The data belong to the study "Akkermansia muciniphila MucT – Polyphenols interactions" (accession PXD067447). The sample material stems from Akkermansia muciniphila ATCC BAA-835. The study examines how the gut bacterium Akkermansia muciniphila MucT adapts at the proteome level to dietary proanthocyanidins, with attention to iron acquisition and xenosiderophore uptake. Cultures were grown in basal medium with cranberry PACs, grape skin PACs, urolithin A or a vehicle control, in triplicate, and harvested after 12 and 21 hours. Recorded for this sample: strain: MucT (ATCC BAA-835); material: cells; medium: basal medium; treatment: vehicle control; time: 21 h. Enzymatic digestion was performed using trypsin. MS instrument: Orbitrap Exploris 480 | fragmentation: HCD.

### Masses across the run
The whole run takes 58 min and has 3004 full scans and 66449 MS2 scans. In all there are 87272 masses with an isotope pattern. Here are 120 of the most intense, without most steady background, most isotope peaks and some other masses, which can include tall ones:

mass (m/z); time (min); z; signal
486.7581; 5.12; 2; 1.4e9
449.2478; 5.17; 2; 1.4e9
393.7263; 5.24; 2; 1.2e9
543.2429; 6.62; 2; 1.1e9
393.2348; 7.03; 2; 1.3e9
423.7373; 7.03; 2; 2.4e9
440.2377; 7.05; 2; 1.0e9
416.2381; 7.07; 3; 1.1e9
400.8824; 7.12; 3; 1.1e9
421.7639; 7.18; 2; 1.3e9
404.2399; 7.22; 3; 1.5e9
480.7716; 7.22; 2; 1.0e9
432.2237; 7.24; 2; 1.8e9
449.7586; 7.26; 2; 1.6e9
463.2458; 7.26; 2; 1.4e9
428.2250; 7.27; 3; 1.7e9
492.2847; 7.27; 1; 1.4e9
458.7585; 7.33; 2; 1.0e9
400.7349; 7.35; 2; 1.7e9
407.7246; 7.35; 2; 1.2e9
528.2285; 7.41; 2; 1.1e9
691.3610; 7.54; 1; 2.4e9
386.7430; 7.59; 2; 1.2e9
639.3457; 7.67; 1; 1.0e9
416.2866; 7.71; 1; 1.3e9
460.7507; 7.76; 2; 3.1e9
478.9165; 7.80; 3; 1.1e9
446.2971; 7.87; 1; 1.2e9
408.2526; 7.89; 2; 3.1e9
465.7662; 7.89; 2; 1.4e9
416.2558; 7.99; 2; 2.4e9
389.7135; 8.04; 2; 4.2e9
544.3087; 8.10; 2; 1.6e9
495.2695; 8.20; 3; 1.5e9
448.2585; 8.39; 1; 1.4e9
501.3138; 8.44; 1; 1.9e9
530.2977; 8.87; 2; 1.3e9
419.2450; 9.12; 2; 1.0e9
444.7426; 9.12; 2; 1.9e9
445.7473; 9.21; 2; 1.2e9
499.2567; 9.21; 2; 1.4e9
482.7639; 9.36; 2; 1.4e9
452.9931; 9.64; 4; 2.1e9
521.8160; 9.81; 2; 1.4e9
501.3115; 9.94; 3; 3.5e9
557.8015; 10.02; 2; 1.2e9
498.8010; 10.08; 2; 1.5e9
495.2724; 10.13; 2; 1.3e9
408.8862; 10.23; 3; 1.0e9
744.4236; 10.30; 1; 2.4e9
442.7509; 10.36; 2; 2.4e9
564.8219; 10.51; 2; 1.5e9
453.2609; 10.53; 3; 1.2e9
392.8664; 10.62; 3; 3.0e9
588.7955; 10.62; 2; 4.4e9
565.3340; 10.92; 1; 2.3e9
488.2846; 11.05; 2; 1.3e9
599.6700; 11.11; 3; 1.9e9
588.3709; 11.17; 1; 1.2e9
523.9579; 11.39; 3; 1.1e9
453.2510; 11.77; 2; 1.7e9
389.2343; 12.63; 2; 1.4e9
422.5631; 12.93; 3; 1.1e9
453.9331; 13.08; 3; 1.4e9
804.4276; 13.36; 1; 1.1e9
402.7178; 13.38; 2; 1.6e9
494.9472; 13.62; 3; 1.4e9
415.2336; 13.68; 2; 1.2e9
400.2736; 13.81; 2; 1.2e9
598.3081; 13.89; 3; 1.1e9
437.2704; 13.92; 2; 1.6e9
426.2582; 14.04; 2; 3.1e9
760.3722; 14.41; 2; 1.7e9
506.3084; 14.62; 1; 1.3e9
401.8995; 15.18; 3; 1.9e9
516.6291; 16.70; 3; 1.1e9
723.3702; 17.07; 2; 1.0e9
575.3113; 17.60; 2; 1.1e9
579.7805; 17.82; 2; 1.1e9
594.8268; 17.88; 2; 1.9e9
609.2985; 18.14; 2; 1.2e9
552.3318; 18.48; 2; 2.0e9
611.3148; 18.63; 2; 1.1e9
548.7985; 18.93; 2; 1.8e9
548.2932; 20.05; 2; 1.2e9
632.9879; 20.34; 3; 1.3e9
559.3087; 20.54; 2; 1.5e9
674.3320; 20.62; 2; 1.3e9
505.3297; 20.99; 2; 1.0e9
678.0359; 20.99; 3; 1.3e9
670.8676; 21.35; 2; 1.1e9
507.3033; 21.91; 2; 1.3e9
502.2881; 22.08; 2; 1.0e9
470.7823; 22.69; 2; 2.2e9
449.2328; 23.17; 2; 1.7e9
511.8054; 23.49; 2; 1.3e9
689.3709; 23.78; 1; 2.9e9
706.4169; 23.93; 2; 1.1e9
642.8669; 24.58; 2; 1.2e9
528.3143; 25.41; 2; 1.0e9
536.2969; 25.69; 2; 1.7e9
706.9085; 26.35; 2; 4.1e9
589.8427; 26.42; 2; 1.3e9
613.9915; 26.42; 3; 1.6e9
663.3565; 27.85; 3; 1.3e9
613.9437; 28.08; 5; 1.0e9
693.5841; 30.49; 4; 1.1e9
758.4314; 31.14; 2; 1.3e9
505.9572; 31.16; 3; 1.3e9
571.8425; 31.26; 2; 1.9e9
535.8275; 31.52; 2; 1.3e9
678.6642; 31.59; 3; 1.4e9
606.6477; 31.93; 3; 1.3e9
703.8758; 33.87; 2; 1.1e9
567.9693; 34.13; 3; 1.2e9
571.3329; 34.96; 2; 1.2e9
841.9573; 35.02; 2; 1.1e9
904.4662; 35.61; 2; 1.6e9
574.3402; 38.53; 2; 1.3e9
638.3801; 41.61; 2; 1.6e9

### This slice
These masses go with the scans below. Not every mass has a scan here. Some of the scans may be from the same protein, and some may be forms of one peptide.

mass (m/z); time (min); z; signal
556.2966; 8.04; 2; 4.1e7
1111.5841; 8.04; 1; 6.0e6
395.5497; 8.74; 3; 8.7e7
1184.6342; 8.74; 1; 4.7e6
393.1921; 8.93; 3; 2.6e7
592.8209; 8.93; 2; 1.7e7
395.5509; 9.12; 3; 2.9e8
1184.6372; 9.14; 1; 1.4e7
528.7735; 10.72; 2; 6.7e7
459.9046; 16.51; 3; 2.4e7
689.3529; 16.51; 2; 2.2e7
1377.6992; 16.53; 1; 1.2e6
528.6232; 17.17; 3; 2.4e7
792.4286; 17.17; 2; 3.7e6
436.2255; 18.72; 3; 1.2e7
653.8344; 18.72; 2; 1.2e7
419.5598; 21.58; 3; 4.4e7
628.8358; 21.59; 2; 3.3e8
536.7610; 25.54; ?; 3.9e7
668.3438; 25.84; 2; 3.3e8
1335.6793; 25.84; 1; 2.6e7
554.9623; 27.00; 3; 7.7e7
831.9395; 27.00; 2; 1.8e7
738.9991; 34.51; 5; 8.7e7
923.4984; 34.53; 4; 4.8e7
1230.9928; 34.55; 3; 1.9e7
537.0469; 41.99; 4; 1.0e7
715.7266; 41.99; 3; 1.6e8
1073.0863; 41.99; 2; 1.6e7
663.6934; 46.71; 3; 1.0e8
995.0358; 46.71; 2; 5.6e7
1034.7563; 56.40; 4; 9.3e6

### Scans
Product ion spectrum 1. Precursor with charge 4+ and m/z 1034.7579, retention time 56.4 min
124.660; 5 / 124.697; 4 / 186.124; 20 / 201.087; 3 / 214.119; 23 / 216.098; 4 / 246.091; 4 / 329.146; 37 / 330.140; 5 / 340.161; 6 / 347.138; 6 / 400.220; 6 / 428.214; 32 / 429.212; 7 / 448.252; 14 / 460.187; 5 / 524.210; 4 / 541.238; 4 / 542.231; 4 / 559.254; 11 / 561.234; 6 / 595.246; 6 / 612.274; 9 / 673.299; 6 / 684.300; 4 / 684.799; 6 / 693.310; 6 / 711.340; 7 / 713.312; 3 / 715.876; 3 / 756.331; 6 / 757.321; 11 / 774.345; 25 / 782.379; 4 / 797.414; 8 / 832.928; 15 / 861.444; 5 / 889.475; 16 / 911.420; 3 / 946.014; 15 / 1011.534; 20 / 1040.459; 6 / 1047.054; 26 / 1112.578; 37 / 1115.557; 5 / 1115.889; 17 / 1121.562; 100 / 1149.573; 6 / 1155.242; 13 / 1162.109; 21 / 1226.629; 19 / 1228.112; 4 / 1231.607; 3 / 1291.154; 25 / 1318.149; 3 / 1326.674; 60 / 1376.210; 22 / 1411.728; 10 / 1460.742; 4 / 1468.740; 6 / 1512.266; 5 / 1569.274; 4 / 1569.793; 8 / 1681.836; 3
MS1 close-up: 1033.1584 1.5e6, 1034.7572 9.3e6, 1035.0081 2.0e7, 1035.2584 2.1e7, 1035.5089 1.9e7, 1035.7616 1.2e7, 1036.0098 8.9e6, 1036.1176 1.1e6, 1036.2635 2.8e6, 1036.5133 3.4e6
Annotation: y4 at 448.252; y8 at 861.444; y12++ at 715.876; y13++ at 797.414; y14++ at 832.928; y15++ at 889.475; y16++ at 946.014; y17++ at 1011.534; y18++ at 1047.054; y19++ at 1112.578; y20++ at 1162.109; y21++ at 1226.629; y22++ at 1291.154; y23++ at 1326.674; y24++ at 1376.210; y25++ at 1411.728; y26++ at 1468.740; y27++ at 1512.266; y28++ at 1569.274; y31++ at 1681.836; y31+++ at 1121.562; y32+++ at 1155.242; b2 at 214.119; b3 at 329.146; b4 at 428.214; b5 at 559.254; b6 at 673.299; b7 at 774.345; y23-NH3++ at 1318.149; b5-H2O at 541.238; b5-NH3 at 542.231; b7-H2O at 756.331; b7-NH3 at 757.321; a2 at 186.124; a4 at 400.220; int AE at 201.087; int NT at 216.098; int MN at 246.091; int GANS at 330.140; int PGAN at 340.161; int MNT at 347.138; int DVMN at 460.187
Best candidate: NVDVMNTPGANSNAVAEEVMAMILAYYRHIVQADATTR
Reliability: 0.99
From: D-3-phosphoglycerate dehydrogenase (Amuc_0705, B2UQ07)

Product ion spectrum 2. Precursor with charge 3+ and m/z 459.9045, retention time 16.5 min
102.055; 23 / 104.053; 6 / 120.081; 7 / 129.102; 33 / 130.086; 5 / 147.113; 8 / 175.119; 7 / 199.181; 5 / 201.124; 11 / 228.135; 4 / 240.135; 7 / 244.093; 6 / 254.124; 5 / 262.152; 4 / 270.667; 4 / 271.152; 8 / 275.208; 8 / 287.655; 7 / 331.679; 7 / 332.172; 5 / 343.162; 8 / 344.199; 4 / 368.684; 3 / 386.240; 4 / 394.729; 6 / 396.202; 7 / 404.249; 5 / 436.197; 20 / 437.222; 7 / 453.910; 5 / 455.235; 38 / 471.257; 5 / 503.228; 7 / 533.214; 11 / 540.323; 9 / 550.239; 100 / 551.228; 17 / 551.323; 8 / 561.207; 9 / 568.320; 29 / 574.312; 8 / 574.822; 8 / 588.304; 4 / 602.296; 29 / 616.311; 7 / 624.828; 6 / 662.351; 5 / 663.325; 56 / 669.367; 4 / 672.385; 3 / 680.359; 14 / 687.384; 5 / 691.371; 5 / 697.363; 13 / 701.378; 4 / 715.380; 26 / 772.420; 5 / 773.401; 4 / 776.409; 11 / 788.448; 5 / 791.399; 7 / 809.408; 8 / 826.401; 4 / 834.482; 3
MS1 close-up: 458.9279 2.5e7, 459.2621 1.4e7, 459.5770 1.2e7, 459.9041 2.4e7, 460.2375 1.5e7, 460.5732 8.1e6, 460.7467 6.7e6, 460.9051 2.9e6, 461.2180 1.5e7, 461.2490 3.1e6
Annotation: y1 at 175.119; y2 at 262.152; y3 at 436.197; y4 at 550.239; y5 at 663.325; y6 at 776.409; b5 at 503.228; b6 at 602.296; b7 at 715.380; y4-NH3 at 533.214; b7-H2O at 697.363; a7 at 687.384; int IN at 228.135; int DGA at 244.093; int DGAV at 343.162; immonium M at 104.053
Best candidate: MKDGAVLINC(+71.04)SR
Reliability: 0.90
From: D-3-phosphoglycerate dehydrogenase (Amuc_0705, B2UQ07)

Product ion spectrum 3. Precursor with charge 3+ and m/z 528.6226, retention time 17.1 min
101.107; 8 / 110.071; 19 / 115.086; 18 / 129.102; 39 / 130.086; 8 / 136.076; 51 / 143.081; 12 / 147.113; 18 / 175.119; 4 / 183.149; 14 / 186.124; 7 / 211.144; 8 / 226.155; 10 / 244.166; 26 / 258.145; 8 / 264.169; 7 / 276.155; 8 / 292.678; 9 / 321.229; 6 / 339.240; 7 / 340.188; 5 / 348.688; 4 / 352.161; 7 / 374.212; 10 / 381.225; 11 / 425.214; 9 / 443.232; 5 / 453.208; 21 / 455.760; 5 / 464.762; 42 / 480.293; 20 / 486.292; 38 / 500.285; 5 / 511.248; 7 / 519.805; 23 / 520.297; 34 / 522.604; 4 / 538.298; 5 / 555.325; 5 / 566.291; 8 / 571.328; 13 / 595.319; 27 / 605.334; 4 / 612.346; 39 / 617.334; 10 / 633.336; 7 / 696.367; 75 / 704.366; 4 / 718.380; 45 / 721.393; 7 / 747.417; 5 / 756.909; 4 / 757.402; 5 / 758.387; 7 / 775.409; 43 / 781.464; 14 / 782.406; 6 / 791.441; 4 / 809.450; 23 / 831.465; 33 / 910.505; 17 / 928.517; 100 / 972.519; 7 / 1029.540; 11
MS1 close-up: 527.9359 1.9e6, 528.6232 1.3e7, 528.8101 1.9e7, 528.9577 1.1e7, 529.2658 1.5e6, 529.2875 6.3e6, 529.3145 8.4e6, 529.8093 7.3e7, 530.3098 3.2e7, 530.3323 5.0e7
Annotation: y1 at 147.113; y2 at 244.166; y3 at 381.225; y4 at 480.293; y5 at 595.319; y6 at 696.367; y6++ at 348.688; y7 at 809.450; y8 at 972.519; y9 at 1029.540; y13++ at 721.393; y14++ at 756.909; b2 at 143.081; b6 at 555.325; b7 at 612.346; b8 at 775.409; y1-H2O at 129.102; y1-NH3 at 130.086; y2-H2O at 226.155; y7-H2O at 791.441; b5-NH3 at 425.214; b6-NH3 at 538.298; b8-H2O at 757.402; b8-NH3 at 758.387; a2 at 115.086; a8 at 747.417; int GK at 186.124; int DVH at 352.161; int TDVH at 453.208; immonium K at 101.107; immonium H at 110.071; immonium Y at 136.076
Best candidate: AAGKNIGYLTDVHPK
Reliability: 0.99
From: D-3-phosphoglycerate dehydrogenase (Amuc_0705, B2UQ07)

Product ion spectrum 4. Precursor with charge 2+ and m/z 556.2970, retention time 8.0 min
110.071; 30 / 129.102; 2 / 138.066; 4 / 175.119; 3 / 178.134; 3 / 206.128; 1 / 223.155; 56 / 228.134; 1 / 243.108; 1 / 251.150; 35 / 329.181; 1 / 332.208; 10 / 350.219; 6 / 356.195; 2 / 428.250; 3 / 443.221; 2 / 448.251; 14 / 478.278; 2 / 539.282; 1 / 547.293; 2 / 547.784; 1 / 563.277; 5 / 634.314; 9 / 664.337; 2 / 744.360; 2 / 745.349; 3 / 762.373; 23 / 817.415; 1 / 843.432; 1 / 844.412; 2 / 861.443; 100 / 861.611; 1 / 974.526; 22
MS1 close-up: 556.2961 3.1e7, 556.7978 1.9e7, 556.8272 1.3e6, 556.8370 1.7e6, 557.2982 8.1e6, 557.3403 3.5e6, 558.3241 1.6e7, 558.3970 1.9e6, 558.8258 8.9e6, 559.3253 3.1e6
Annotation: y1 at 175.119; y4 at 448.251; y5 at 563.277; y6 at 634.314; y7 at 762.373; y8 at 861.443; y9 at 974.526; b2 at 251.150; b3 at 350.219; b4 at 478.278; b6 at 664.337; y7-H2O at 744.360; y7-NH3 at 745.349; y8-H2O at 843.432; y8-NH3 at 844.412; b3-H2O at 332.208; a2 at 223.155; parent-H2O++ at 547.293; parent-NH3++ at 547.784; int VQ at 228.134; immonium H at 110.071
Best candidate: HIVQADATTR
Reliability: 0.99
From: D-3-phosphoglycerate dehydrogenase (Amuc_0705, B2UQ07)

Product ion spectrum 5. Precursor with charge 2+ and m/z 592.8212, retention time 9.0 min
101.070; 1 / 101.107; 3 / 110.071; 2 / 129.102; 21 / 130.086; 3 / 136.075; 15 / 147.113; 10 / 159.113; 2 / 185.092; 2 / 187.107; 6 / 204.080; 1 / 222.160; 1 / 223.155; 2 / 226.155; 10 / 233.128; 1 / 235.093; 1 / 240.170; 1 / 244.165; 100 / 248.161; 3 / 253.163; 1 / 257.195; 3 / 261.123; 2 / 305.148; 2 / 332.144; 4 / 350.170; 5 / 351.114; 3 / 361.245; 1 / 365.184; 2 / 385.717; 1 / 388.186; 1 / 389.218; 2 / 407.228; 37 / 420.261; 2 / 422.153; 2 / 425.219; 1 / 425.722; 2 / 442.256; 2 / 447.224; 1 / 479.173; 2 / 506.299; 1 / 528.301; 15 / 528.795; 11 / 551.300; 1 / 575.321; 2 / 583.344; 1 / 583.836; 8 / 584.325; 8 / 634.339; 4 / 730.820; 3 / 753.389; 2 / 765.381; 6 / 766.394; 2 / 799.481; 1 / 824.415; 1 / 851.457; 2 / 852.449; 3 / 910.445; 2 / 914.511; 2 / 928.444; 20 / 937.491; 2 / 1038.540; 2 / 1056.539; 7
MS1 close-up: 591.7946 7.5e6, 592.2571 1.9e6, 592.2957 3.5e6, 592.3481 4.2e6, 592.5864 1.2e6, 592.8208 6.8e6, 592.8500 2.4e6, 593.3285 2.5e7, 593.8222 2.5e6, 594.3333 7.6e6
Annotation: y1 at 147.113; y2 at 248.161; y3 at 361.245; y6 at 634.339; y7 at 765.381; y8 at 928.444; y9 at 1056.539; b2 at 257.195; b3 at 420.261; b4 at 551.300; y1-H2O at 129.102; y1-NH3 at 130.086; b2-NH3 at 240.170; a1 at 101.107; immonium Y at 136.075
Best candidate: KKYMGSELTK
Reliability: 0.99
From: D-3-phosphoglycerate dehydrogenase (Amuc_0705, B2UQ07)

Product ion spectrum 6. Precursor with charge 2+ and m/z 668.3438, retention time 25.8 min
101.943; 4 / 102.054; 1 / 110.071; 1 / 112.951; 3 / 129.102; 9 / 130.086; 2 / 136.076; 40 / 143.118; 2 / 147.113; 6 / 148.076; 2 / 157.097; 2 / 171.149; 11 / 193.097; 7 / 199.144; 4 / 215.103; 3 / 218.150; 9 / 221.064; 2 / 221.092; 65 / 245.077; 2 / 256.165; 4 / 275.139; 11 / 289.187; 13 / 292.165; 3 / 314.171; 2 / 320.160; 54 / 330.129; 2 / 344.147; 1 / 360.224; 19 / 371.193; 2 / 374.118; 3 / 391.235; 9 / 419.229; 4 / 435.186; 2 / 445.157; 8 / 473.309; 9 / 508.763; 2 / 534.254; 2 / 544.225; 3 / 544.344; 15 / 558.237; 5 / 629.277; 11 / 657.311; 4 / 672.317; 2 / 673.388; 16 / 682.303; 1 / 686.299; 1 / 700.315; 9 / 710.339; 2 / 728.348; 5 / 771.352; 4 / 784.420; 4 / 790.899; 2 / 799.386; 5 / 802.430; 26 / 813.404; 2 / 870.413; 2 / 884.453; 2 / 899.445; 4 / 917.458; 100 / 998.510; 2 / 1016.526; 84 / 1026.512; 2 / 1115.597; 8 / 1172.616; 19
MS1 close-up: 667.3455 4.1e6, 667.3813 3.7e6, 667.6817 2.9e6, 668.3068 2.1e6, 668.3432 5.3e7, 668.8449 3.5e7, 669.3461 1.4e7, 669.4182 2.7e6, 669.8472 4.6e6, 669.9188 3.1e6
Annotation: y1 at 147.113; y2 at 218.150; y3 at 289.187; y4 at 360.224; y5 at 473.309; y6 at 544.344; y7 at 673.388; y8 at 802.430; y9 at 917.458; y10 at 1016.526; y10++ at 508.763; y11 at 1115.597; y12 at 1172.616; b2 at 221.092; b3 at 320.160; b4 at 419.229; b5 at 534.254; y1-H2O at 129.102; y1-NH3 at 130.086; y8-H2O at 784.420; y9-H2O at 899.445; y10-H2O at 998.510; a2 at 193.097; a3 at 292.165; a4 at 391.235; int GV at 157.097; int VV-CO at 171.149; int VV at 199.144; int VD at 215.103; int DE at 245.077; int GVV at 256.165; int VVD at 314.171; int EEA at 330.129; int VDE at 344.147; int GVVD at 371.193; int DEE at 374.118; int DEEA at 445.157; immonium E at 102.054; immonium Y at 136.076
Best candidate: YGVVDEEALAAAK
Reliability: 0.99
From: D-3-phosphoglycerate dehydrogenase (Amuc_0705, B2UQ07)

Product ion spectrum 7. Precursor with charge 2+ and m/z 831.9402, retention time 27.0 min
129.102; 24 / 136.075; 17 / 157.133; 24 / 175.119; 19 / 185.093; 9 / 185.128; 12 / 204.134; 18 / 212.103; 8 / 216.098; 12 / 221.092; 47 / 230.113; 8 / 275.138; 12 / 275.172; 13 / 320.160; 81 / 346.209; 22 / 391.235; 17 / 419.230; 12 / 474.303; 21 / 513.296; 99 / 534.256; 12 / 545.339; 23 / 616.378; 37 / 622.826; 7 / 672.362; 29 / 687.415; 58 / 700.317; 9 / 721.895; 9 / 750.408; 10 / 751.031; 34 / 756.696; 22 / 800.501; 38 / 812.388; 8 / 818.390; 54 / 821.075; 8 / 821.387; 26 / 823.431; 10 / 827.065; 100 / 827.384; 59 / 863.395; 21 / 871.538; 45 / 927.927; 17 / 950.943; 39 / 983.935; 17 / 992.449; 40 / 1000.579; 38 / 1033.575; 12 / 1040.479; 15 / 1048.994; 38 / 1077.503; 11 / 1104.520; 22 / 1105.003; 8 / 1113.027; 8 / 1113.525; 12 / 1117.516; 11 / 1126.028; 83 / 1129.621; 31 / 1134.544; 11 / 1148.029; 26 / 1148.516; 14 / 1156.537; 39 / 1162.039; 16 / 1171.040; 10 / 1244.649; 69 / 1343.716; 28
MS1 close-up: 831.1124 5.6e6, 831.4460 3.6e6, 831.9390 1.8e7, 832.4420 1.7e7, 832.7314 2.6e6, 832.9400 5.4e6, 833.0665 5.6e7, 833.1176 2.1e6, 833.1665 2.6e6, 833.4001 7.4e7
Against scan 6, the neutral mass is about 327.19 Da heavier. Shared peaks include scan 6's b2, b3, b4 and b5. Moved by the same mass: that scan's y1 to 474.303 (y5 here), y2 to 545.339 (y6 here), y3 to 616.378 (y7 here), y4 to 687.415 (y8 here), y5 to 800.501 (y9 here).
Annotation: y2 at 204.134; y3 at 275.172; y4 at 346.209; y5 at 474.303; y6 at 545.339; y7 at 616.378; y8 at 687.415; y9 at 800.501; y10 at 871.538; y11 at 1000.579; y12 at 1129.621; y13 at 1244.649; y13++ at 622.826; y14 at 1343.716; y14++ at 672.362; y15++ at 721.895; y16++ at 750.408; b2 at 221.092; b3 at 320.160; b4 at 419.230; b5 at 534.256; y1-H2O at 129.102; a4 at 391.235; parent-NH3++ at 823.431; int AL-CO at 157.133; int AL at 185.128; immonium Y at 136.075
Best candidate: YGVVDEEALAAAKAAGK
Reliability: 0.99
From: D-3-phosphoglycerate dehydrogenase (Amuc_0705, B2UQ07)

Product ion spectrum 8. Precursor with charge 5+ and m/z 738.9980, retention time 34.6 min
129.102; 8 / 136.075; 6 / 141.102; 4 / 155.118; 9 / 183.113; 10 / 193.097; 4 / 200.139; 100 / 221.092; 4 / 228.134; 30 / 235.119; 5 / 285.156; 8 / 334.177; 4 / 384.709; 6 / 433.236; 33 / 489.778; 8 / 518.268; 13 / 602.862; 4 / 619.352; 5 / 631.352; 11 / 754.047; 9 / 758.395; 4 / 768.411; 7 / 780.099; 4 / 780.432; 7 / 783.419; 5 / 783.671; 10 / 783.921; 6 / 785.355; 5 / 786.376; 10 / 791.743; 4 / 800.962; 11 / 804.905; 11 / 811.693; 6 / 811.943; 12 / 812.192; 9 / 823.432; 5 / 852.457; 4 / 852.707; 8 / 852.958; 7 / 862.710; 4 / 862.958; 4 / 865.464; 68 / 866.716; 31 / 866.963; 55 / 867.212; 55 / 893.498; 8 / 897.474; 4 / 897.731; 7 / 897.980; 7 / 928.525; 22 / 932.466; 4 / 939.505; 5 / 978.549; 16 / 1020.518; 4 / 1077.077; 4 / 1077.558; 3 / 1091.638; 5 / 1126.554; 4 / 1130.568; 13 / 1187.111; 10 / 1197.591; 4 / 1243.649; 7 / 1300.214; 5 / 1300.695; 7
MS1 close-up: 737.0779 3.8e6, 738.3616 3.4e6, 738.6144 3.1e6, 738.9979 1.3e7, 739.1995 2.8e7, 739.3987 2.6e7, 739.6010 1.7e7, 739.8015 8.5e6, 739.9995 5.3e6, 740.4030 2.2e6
Annotation: y5 at 518.268; y6 at 631.352; y7 at 768.411; y7++ at 384.709; y8 at 865.464; y8++ at 433.236; y9 at 978.549; y9++ at 489.778; y10 at 1091.638; y11++ at 602.862; y15++ at 800.962; y18++ at 928.525; y18+++ at 619.352; y23+++ at 780.099; y26+++ at 893.498; b2 at 228.134; b3 at 285.156; a2 at 200.139; int GY-CO at 193.097; int GY at 221.092; int HP at 235.119; int IGY at 334.177; immonium Y at 136.075; y23+++ iso1 at 780.432
Best candidate: NIGYLTDVHPKDAPGEKPSAPIADLILPHLGANTR
Reliability: 0.90
From: D-3-phosphoglycerate dehydrogenase (Amuc_0705, B2UQ07)

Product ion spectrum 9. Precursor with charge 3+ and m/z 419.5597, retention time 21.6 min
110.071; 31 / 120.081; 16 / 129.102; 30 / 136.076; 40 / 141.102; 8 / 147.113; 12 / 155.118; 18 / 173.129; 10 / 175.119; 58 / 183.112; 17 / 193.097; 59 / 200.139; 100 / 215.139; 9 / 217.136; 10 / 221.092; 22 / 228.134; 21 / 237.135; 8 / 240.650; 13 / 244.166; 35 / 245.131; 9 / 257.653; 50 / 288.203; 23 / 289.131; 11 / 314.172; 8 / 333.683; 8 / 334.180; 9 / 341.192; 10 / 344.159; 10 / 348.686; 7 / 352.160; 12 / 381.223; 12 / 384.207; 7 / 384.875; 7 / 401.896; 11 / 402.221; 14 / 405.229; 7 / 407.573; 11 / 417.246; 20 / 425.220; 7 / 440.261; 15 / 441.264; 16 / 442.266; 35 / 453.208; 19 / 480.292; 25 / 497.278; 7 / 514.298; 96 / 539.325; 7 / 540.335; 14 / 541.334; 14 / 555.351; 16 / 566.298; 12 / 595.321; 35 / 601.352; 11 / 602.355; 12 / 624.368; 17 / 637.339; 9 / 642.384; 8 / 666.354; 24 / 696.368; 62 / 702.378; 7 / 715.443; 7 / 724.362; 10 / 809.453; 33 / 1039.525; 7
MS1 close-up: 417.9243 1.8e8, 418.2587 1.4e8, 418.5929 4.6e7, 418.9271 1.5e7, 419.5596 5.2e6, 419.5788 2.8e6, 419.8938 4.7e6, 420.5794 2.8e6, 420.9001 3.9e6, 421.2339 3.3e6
Compared with scan 3, the neutral mass is about 327.19 Da lighter. The peaks in common include that scan's y1, y2, y3, y4, y5, y6, y6++ and y7. Moved by the same mass: scan 3's b6 to 228.134 (b2 here).
Annotation: y1 at 147.113; y2 at 244.166; y3 at 381.223; y4 at 480.292; y4++ at 240.650; y5 at 595.321; y6 at 696.368; y6++ at 348.686; y7 at 809.453; y7++ at 405.229; b2 at 228.134; y1-H2O at 129.102; a2 at 200.139; int DVH at 352.160; int TDVH at 453.208; immonium H at 110.071; immonium Y at 136.076
Best candidate: NIGYLTDVHPK
Reliability: 0.99
From: D-3-phosphoglycerate dehydrogenase (Amuc_0705, B2UQ07)
Probable second peptide in the scan: KLEALSTPELR, 3+, precursor 419.58. Ions: y1 at 175.119; y2 at 288.203; y3 at 417.246; b4 at 442.266; y4 at 514.298; b5 at 555.351; b6 at 642.384; y6 at 702.378

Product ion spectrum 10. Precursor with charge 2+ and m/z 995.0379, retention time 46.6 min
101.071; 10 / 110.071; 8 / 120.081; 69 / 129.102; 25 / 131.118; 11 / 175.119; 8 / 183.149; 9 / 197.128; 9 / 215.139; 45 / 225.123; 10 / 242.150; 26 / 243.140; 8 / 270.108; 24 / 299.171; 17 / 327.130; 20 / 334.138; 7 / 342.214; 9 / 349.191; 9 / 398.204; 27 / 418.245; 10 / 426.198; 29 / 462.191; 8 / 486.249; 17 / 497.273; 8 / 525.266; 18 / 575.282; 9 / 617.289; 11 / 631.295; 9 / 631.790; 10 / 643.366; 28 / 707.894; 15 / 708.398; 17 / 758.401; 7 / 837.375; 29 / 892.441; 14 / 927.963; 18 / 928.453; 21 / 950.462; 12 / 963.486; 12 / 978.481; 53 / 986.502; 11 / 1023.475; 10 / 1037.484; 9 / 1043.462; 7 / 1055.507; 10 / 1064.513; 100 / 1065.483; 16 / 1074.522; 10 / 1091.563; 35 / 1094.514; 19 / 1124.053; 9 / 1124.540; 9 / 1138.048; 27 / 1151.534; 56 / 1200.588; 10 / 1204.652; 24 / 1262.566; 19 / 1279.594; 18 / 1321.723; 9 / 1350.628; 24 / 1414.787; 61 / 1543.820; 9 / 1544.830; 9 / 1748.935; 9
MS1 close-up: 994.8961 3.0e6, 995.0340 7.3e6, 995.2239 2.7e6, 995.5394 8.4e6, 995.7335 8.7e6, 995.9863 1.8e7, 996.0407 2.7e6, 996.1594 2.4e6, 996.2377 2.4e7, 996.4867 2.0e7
Annotation: y1 at 175.119; y5 at 643.366; y6 at 758.401; y8 at 978.481; y9 at 1091.563; y10 at 1204.652; y12 at 1414.787; y12++ at 707.894; y13 at 1543.820; b2 at 242.150; b3 at 299.171; b5 at 575.282; y3-NH3 at 342.214; b2-NH3 at 225.123; int GFE at 334.138; immonium Q at 101.071; immonium H at 110.071; immonium F at 120.081; y12++ iso1 at 708.398; y13 iso1 at 1544.830
Best candidate: LQGFEPILLGYDHFLAR
Reliability: 0.99
From: D-3-phosphoglycerate dehydrogenase (Amuc_0705, B2UQ07)
Probable second peptide in the scan: EIPGDGVVSGFGLVDGRPVACAASDFLAQGGSLGYMHAMK, 4+, precursor 995.73. Ions: y3 at 349.191; y4 at 486.249; y5 at 617.289; y7 at 837.375; y8 at 950.462; y9 at 1037.484; y10 at 1094.514; y11 at 1151.534; y12 at 1279.594; y13 at 1350.628

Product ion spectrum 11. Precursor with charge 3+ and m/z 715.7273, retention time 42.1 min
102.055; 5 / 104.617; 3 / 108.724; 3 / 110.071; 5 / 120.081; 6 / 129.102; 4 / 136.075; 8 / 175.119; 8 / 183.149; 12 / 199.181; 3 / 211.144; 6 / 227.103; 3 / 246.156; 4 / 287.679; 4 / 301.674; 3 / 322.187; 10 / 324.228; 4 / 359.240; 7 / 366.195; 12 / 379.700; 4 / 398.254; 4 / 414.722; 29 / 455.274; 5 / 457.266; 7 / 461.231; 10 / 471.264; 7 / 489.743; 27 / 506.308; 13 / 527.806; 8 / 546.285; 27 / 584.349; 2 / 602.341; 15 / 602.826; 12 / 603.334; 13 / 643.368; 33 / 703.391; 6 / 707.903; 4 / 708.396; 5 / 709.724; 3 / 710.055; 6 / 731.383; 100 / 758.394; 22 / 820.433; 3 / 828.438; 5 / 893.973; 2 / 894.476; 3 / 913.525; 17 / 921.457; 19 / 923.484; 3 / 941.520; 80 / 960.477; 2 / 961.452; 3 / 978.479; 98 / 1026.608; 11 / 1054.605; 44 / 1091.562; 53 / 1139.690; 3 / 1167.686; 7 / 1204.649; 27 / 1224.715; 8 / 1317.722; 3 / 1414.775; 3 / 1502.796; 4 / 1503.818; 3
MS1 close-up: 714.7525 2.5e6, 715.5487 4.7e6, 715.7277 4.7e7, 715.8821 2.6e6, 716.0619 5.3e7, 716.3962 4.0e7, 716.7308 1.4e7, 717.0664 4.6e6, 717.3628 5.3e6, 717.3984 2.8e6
Compared with scan 10, the neutral mass is about 156.10 Da heavier. Shared peaks include that scan's y1, y5, y6, y8, y9, y10 and y12. Moved by the same mass: that scan's b2 to 398.254 (b3 here), b3 to 455.274 (b4 here), b5 to 731.383 (b6 here).
Annotation: y1 at 175.119; y2 at 246.156; y3 at 359.240; y4 at 506.308; y5 at 643.368; y5++ at 322.187; y6 at 758.394; y6++ at 379.700; y7 at 921.457; y7++ at 461.231; y8 at 978.479; y8++ at 489.743; y9 at 1091.562; y9++ at 546.285; y10 at 1204.649; y10++ at 602.826; y11 at 1317.722; y12 at 1414.775; b3 at 398.254; b4 at 455.274; b5 at 602.341; b5++ at 301.674; b6 at 731.383; b6++ at 366.195; b7 at 828.438; b7++ at 414.722; b8 at 941.520; b8++ at 471.264; b9 at 1054.605; b9++ at 527.806; b10 at 1167.686; b10++ at 584.349; b11 at 1224.715; b13 at 1502.796; b14++ at 820.433; b15++ at 893.973; y8-H2O at 960.477; y8-NH3 at 961.452; a6 at 703.391; a8 at 913.525; a9 at 1026.608; a10 at 1139.690; parent-H2O+++ at 709.724; parent-NH3+++ at 710.055; int PI-CO at 183.149; int PI at 211.144; int EP at 227.103; int PIL at 324.228; immonium E at 102.055; immonium H at 110.071; immonium F at 120.081; immonium Y at 136.075; y10++ iso1 at 603.334; b15++ iso1 at 894.476
Best candidate: RLQGFEPILLGYDHFLAR
Reliability: 0.99
From: D-3-phosphoglycerate dehydrogenase (Amuc_0705, B2UQ07)

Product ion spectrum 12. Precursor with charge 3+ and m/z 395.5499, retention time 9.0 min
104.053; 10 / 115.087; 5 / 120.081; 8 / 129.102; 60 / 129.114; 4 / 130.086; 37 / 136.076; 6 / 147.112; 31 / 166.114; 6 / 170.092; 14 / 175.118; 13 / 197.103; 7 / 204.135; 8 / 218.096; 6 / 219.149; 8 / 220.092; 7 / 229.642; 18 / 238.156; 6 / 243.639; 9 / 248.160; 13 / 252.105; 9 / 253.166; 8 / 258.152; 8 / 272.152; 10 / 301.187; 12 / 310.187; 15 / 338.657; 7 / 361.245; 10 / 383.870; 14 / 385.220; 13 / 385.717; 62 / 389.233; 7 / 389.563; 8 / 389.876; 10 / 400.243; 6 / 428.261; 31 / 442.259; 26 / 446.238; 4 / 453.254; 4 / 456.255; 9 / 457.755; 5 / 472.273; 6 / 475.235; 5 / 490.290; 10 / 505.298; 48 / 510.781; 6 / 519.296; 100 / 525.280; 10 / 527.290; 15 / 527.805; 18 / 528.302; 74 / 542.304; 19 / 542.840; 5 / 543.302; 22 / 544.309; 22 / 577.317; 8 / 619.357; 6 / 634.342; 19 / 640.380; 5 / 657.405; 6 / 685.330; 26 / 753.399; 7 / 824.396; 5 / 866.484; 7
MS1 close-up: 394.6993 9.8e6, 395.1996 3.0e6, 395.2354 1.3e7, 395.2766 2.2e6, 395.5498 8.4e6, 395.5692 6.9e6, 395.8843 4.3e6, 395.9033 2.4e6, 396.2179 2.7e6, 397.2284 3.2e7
Same neutral mass as scan 5, in a different charge state and at about the same time. The peaks in common include that scan's y1, y2, y3 and y6.
Annotation: y1 at 147.112; y2 at 248.160; y3 at 361.245; y4 at 490.290; y5 at 577.317; y6 at 634.342; b2++ at 129.102; b7 at 824.396; y1-NH3 at 130.086; y4-H2O at 472.273; parent-NH3+++ at 389.876; immonium M at 104.053; immonium Y at 136.076
Best candidate: KKYMGSELTK
Reliability: 0.99
From: D-3-phosphoglycerate dehydrogenase (Amuc_0705, B2UQ07)

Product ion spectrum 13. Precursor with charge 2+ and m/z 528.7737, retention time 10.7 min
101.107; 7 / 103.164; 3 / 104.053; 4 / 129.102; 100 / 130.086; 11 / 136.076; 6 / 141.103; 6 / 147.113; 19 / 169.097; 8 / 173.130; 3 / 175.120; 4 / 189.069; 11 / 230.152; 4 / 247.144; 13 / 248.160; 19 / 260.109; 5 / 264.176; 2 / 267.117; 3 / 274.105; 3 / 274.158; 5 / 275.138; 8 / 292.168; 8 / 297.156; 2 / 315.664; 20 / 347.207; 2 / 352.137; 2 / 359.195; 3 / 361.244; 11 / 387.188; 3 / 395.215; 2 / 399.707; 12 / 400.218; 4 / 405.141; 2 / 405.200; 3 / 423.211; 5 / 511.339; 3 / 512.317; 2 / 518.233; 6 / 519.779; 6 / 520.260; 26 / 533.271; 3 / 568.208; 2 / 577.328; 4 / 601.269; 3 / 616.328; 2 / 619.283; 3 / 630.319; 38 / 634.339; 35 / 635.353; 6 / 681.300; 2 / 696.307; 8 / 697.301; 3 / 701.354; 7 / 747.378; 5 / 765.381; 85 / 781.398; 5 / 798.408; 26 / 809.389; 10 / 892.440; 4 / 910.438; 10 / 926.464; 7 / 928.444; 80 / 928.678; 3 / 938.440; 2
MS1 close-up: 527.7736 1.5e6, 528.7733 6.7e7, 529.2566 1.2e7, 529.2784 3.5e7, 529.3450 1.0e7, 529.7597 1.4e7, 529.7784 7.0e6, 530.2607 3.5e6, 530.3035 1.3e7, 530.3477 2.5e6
Against scan 5, the neutral mass is about 128.10 Da lighter. The peaks in common include scan 5's y1, y2, y3, y6, y7 and y8. Shifted by that mass: that scan's b3 to 292.168 (b2 here), b4 to 423.211 (b3 here).
Annotation: y1 at 147.113; y2 at 248.160; y3 at 361.244; y5 at 577.328; y6 at 634.339; y7 at 765.381; y8 at 928.444; b2 at 292.168; b3 at 423.211; b6 at 696.307; b7 at 809.389; b7++ at 405.200; b8 at 910.438; y1-H2O at 129.102; y1-NH3 at 130.086; y2-H2O at 230.152; y6-H2O at 616.328; y7-H2O at 747.378; b2-H2O at 274.158; b2-NH3 at 275.138; b8-H2O at 892.440; a1 at 101.107; a2 at 264.176; a3 at 395.215; a7 at 781.398; parent-NH3++ at 520.260; int GSE at 274.105; int GSEL at 387.188; immonium M at 104.053; immonium Y at 136.076
Best candidate: KYMGSELTK
Reliability: 0.99
From: D-3-phosphoglycerate dehydrogenase (Amuc_0705, B2UQ07)
Probable second peptide in the scan: MGAPAPGEATR, 2+, precursor 529.26. Ions: y1 at 175.120; b2 at 189.069; b3 at 260.109; y3 at 347.207; y5 at 533.271; y6 at 630.319; y8 at 798.408

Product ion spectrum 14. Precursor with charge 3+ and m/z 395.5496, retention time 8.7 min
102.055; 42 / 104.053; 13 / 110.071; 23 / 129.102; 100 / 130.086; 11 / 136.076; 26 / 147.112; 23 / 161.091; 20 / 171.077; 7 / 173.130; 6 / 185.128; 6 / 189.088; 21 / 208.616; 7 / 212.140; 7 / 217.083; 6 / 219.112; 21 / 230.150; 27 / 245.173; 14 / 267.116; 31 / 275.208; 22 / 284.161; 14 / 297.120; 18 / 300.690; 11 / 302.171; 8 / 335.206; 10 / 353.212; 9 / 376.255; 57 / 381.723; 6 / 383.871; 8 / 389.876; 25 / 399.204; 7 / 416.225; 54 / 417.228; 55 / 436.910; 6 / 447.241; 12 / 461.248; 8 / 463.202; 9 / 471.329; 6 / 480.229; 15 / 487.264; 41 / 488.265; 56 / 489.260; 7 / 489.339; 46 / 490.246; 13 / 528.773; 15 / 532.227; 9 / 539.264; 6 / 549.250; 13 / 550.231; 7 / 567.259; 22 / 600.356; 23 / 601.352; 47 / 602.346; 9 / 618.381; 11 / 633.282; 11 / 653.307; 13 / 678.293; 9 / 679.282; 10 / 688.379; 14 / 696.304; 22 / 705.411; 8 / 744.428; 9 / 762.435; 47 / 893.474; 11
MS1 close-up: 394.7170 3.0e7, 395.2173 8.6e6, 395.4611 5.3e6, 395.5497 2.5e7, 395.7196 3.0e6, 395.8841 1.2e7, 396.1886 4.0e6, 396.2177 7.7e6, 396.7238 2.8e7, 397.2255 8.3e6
Against scan 13, the neutral mass is about 128.09 Da heavier. Shared peaks include that scan's b6 and y1. Moved by the same mass: scan 13's y2 to 376.255 (y3 here), y3 to 489.339 (y4 here), y5 to 705.411 (y6 here), y6 to 762.435 (y7 here), y7 to 893.474 (y8 here).
Annotation: y1 at 147.112; y2 at 275.208; y3 at 376.255; y4 at 489.339; y4++ at 245.173; y5 at 618.381; y6 at 705.411; y6++ at 353.212; y7 at 762.435; y7++ at 381.723; y8 at 893.474; y8++ at 447.241; y9++ at 528.773; b4 at 480.229; b5 at 567.259; b6 at 696.304; y1-H2O at 129.102; y1-NH3 at 130.086; y4-H2O at 471.329; y5-NH3 at 601.352; y5-H2O++ at 300.690; y7-H2O at 744.428; b4-NH3 at 463.202; b5-H2O at 549.250; b5-NH3 at 550.231; b6-H2O at 678.293; b6-NH3 at 679.282; a5 at 539.264; parent-NH3+++ at 389.876; int SE-CO at 189.088; int TK-H2O at 212.140; int SE at 217.083; int TK at 230.150; immonium E at 102.055; immonium M at 104.053; immonium Y at 136.076
Best candidate: KYMGSELTKK
Reliability: 0.99
From: D-3-phosphoglycerate dehydrogenase (Amuc_0705, B2UQ07)

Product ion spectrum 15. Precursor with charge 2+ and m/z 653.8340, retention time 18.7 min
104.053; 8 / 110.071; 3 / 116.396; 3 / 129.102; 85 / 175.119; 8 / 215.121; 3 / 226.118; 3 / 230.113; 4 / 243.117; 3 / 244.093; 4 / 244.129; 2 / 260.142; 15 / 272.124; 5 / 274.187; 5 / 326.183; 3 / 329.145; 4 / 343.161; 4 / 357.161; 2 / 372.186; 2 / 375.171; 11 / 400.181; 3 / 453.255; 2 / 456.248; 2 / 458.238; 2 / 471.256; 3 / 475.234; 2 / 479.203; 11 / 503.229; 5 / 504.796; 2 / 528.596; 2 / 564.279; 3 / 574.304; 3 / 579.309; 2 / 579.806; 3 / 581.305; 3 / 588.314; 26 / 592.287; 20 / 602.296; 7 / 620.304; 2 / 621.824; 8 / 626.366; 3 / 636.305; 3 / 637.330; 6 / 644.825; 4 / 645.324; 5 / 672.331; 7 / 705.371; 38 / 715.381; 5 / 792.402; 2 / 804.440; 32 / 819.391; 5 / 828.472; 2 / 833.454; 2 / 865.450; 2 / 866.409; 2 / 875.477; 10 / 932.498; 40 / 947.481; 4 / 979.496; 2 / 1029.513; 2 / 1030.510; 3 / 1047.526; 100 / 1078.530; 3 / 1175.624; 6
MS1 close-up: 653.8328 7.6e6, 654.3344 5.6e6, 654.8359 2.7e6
Relative to scan 2, the neutral mass is about 71.04 Da lighter. Recurring here: scan 2's b5, b6, b7 and y1. Shifted by that mass: that scan's y4 to 479.203, y5 to 592.287, y6 to 705.371.
Annotation: y1 at 175.119; y4 at 479.203; y5 at 592.287; y6 at 705.371; y7 at 804.440; y8 at 875.477; y9 at 932.498; y10 at 1047.526; y11 at 1175.624; y11++ at 588.314; b2 at 260.142; b3 at 375.171; b5 at 503.229; b6 at 602.296; b7 at 715.381; b8 at 828.472; y9-NH3++ at 458.238; y10-H2O at 1029.513; y11-H2O++ at 579.309; y11-NH3++ at 579.806; b2-NH3 at 243.117; b3-H2O at 357.161; a5 at 475.234; a6 at 574.304; parent-H2O++ at 644.825; parent-NH3++ at 645.324; int DGA at 244.093; int KD at 244.129; int DGAV at 343.161; int KDGA at 372.186; immonium M at 104.053; y10-H2O iso1 at 1030.510
Best candidate: MKDGAVLINCSR
Reliability: 0.99
From: D-3-phosphoglycerate dehydrogenase (Amuc_0705, B2UQ07)

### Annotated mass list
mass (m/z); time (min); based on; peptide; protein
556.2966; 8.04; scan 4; HIVQADATTR; D-3-phosphoglycerate dehydrogenase (B2UQ07)
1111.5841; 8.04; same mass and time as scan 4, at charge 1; HIVQADATTR; D-3-phosphoglycerate dehydrogenase (B2UQ07)
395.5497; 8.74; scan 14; KYMGSELTKK; D-3-phosphoglycerate dehydrogenase (B2UQ07)
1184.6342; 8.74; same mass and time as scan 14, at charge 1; KYMGSELTKK; D-3-phosphoglycerate dehydrogenase (B2UQ07)
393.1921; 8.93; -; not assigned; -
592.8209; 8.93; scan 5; KKYMGSELTK; D-3-phosphoglycerate dehydrogenase (B2UQ07)
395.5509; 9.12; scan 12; KKYMGSELTK; D-3-phosphoglycerate dehydrogenase (B2UQ07)
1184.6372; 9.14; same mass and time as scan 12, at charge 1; KKYMGSELTK; D-3-phosphoglycerate dehydrogenase (B2UQ07)
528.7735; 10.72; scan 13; KYMGSELTK; D-3-phosphoglycerate dehydrogenase (B2UQ07)
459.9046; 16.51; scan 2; MKDGAVLINC(+71.04)SR; D-3-phosphoglycerate dehydrogenase (B2UQ07)
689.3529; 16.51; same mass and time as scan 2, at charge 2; MKDGAVLINC(+71.04)SR; D-3-phosphoglycerate dehydrogenase (B2UQ07)
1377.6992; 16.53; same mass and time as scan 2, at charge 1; MKDGAVLINC(+71.04)SR; D-3-phosphoglycerate dehydrogenase (B2UQ07)
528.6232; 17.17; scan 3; AAGKNIGYLTDVHPK; D-3-phosphoglycerate dehydrogenase (B2UQ07)
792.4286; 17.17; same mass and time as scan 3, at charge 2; AAGKNIGYLTDVHPK; D-3-phosphoglycerate dehydrogenase (B2UQ07)
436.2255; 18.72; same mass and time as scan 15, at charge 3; MKDGAVLINCSR; D-3-phosphoglycerate dehydrogenase (B2UQ07)
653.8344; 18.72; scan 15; MKDGAVLINCSR; D-3-phosphoglycerate dehydrogenase (B2UQ07)
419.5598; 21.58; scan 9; NIGYLTDVHPK; D-3-phosphoglycerate dehydrogenase (B2UQ07)
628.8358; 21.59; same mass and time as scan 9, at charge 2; NIGYLTDVHPK; D-3-phosphoglycerate dehydrogenase (B2UQ07)
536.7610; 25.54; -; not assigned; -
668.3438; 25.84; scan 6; YGVVDEEALAAAK; D-3-phosphoglycerate dehydrogenase (B2UQ07)
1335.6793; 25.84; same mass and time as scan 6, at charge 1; YGVVDEEALAAAK; D-3-phosphoglycerate dehydrogenase (B2UQ07)
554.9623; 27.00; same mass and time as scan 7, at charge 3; YGVVDEEALAAAKAAGK; D-3-phosphoglycerate dehydrogenase (B2UQ07)
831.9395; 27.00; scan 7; YGVVDEEALAAAKAAGK; D-3-phosphoglycerate dehydrogenase (B2UQ07)
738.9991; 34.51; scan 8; NIGYLTDVHPKDAPGEKPSAPIADLILPHLGANTR; D-3-phosphoglycerate dehydrogenase (B2UQ07)
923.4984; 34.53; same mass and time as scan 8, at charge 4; NIGYLTDVHPKDAPGEKPSAPIADLILPHLGANTR; D-3-phosphoglycerate dehydrogenase (B2UQ07)
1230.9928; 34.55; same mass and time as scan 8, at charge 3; NIGYLTDVHPKDAPGEKPSAPIADLILPHLGANTR; D-3-phosphoglycerate dehydrogenase (B2UQ07)
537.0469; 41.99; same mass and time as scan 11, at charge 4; RLQGFEPILLGYDHFLAR; D-3-phosphoglycerate dehydrogenase (B2UQ07)
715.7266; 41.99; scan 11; RLQGFEPILLGYDHFLAR; D-3-phosphoglycerate dehydrogenase (B2UQ07)
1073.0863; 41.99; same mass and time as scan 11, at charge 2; RLQGFEPILLGYDHFLAR; D-3-phosphoglycerate dehydrogenase (B2UQ07)
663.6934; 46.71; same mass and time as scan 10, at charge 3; LQGFEPILLGYDHFLAR; D-3-phosphoglycerate dehydrogenase (B2UQ07)
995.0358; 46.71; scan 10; LQGFEPILLGYDHFLAR; D-3-phosphoglycerate dehydrogenase (B2UQ07)
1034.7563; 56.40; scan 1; NVDVMNTPGANSNAVAEEVMAMILAYYRHIVQADATTR; D-3-phosphoglycerate dehydrogenase (B2UQ07)

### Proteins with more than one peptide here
- Scans 1, 2, 3, 4, 5, 6, 7, 8, 9, 10, 11, 12, 13, 14 and 15: 13 peptides of D-3-phosphoglycerate dehydrogenase (Amuc_0705, B2UQ07). These scans cover residues 86-123, 130-140, 157-174 and 219-282 of its 523 residues.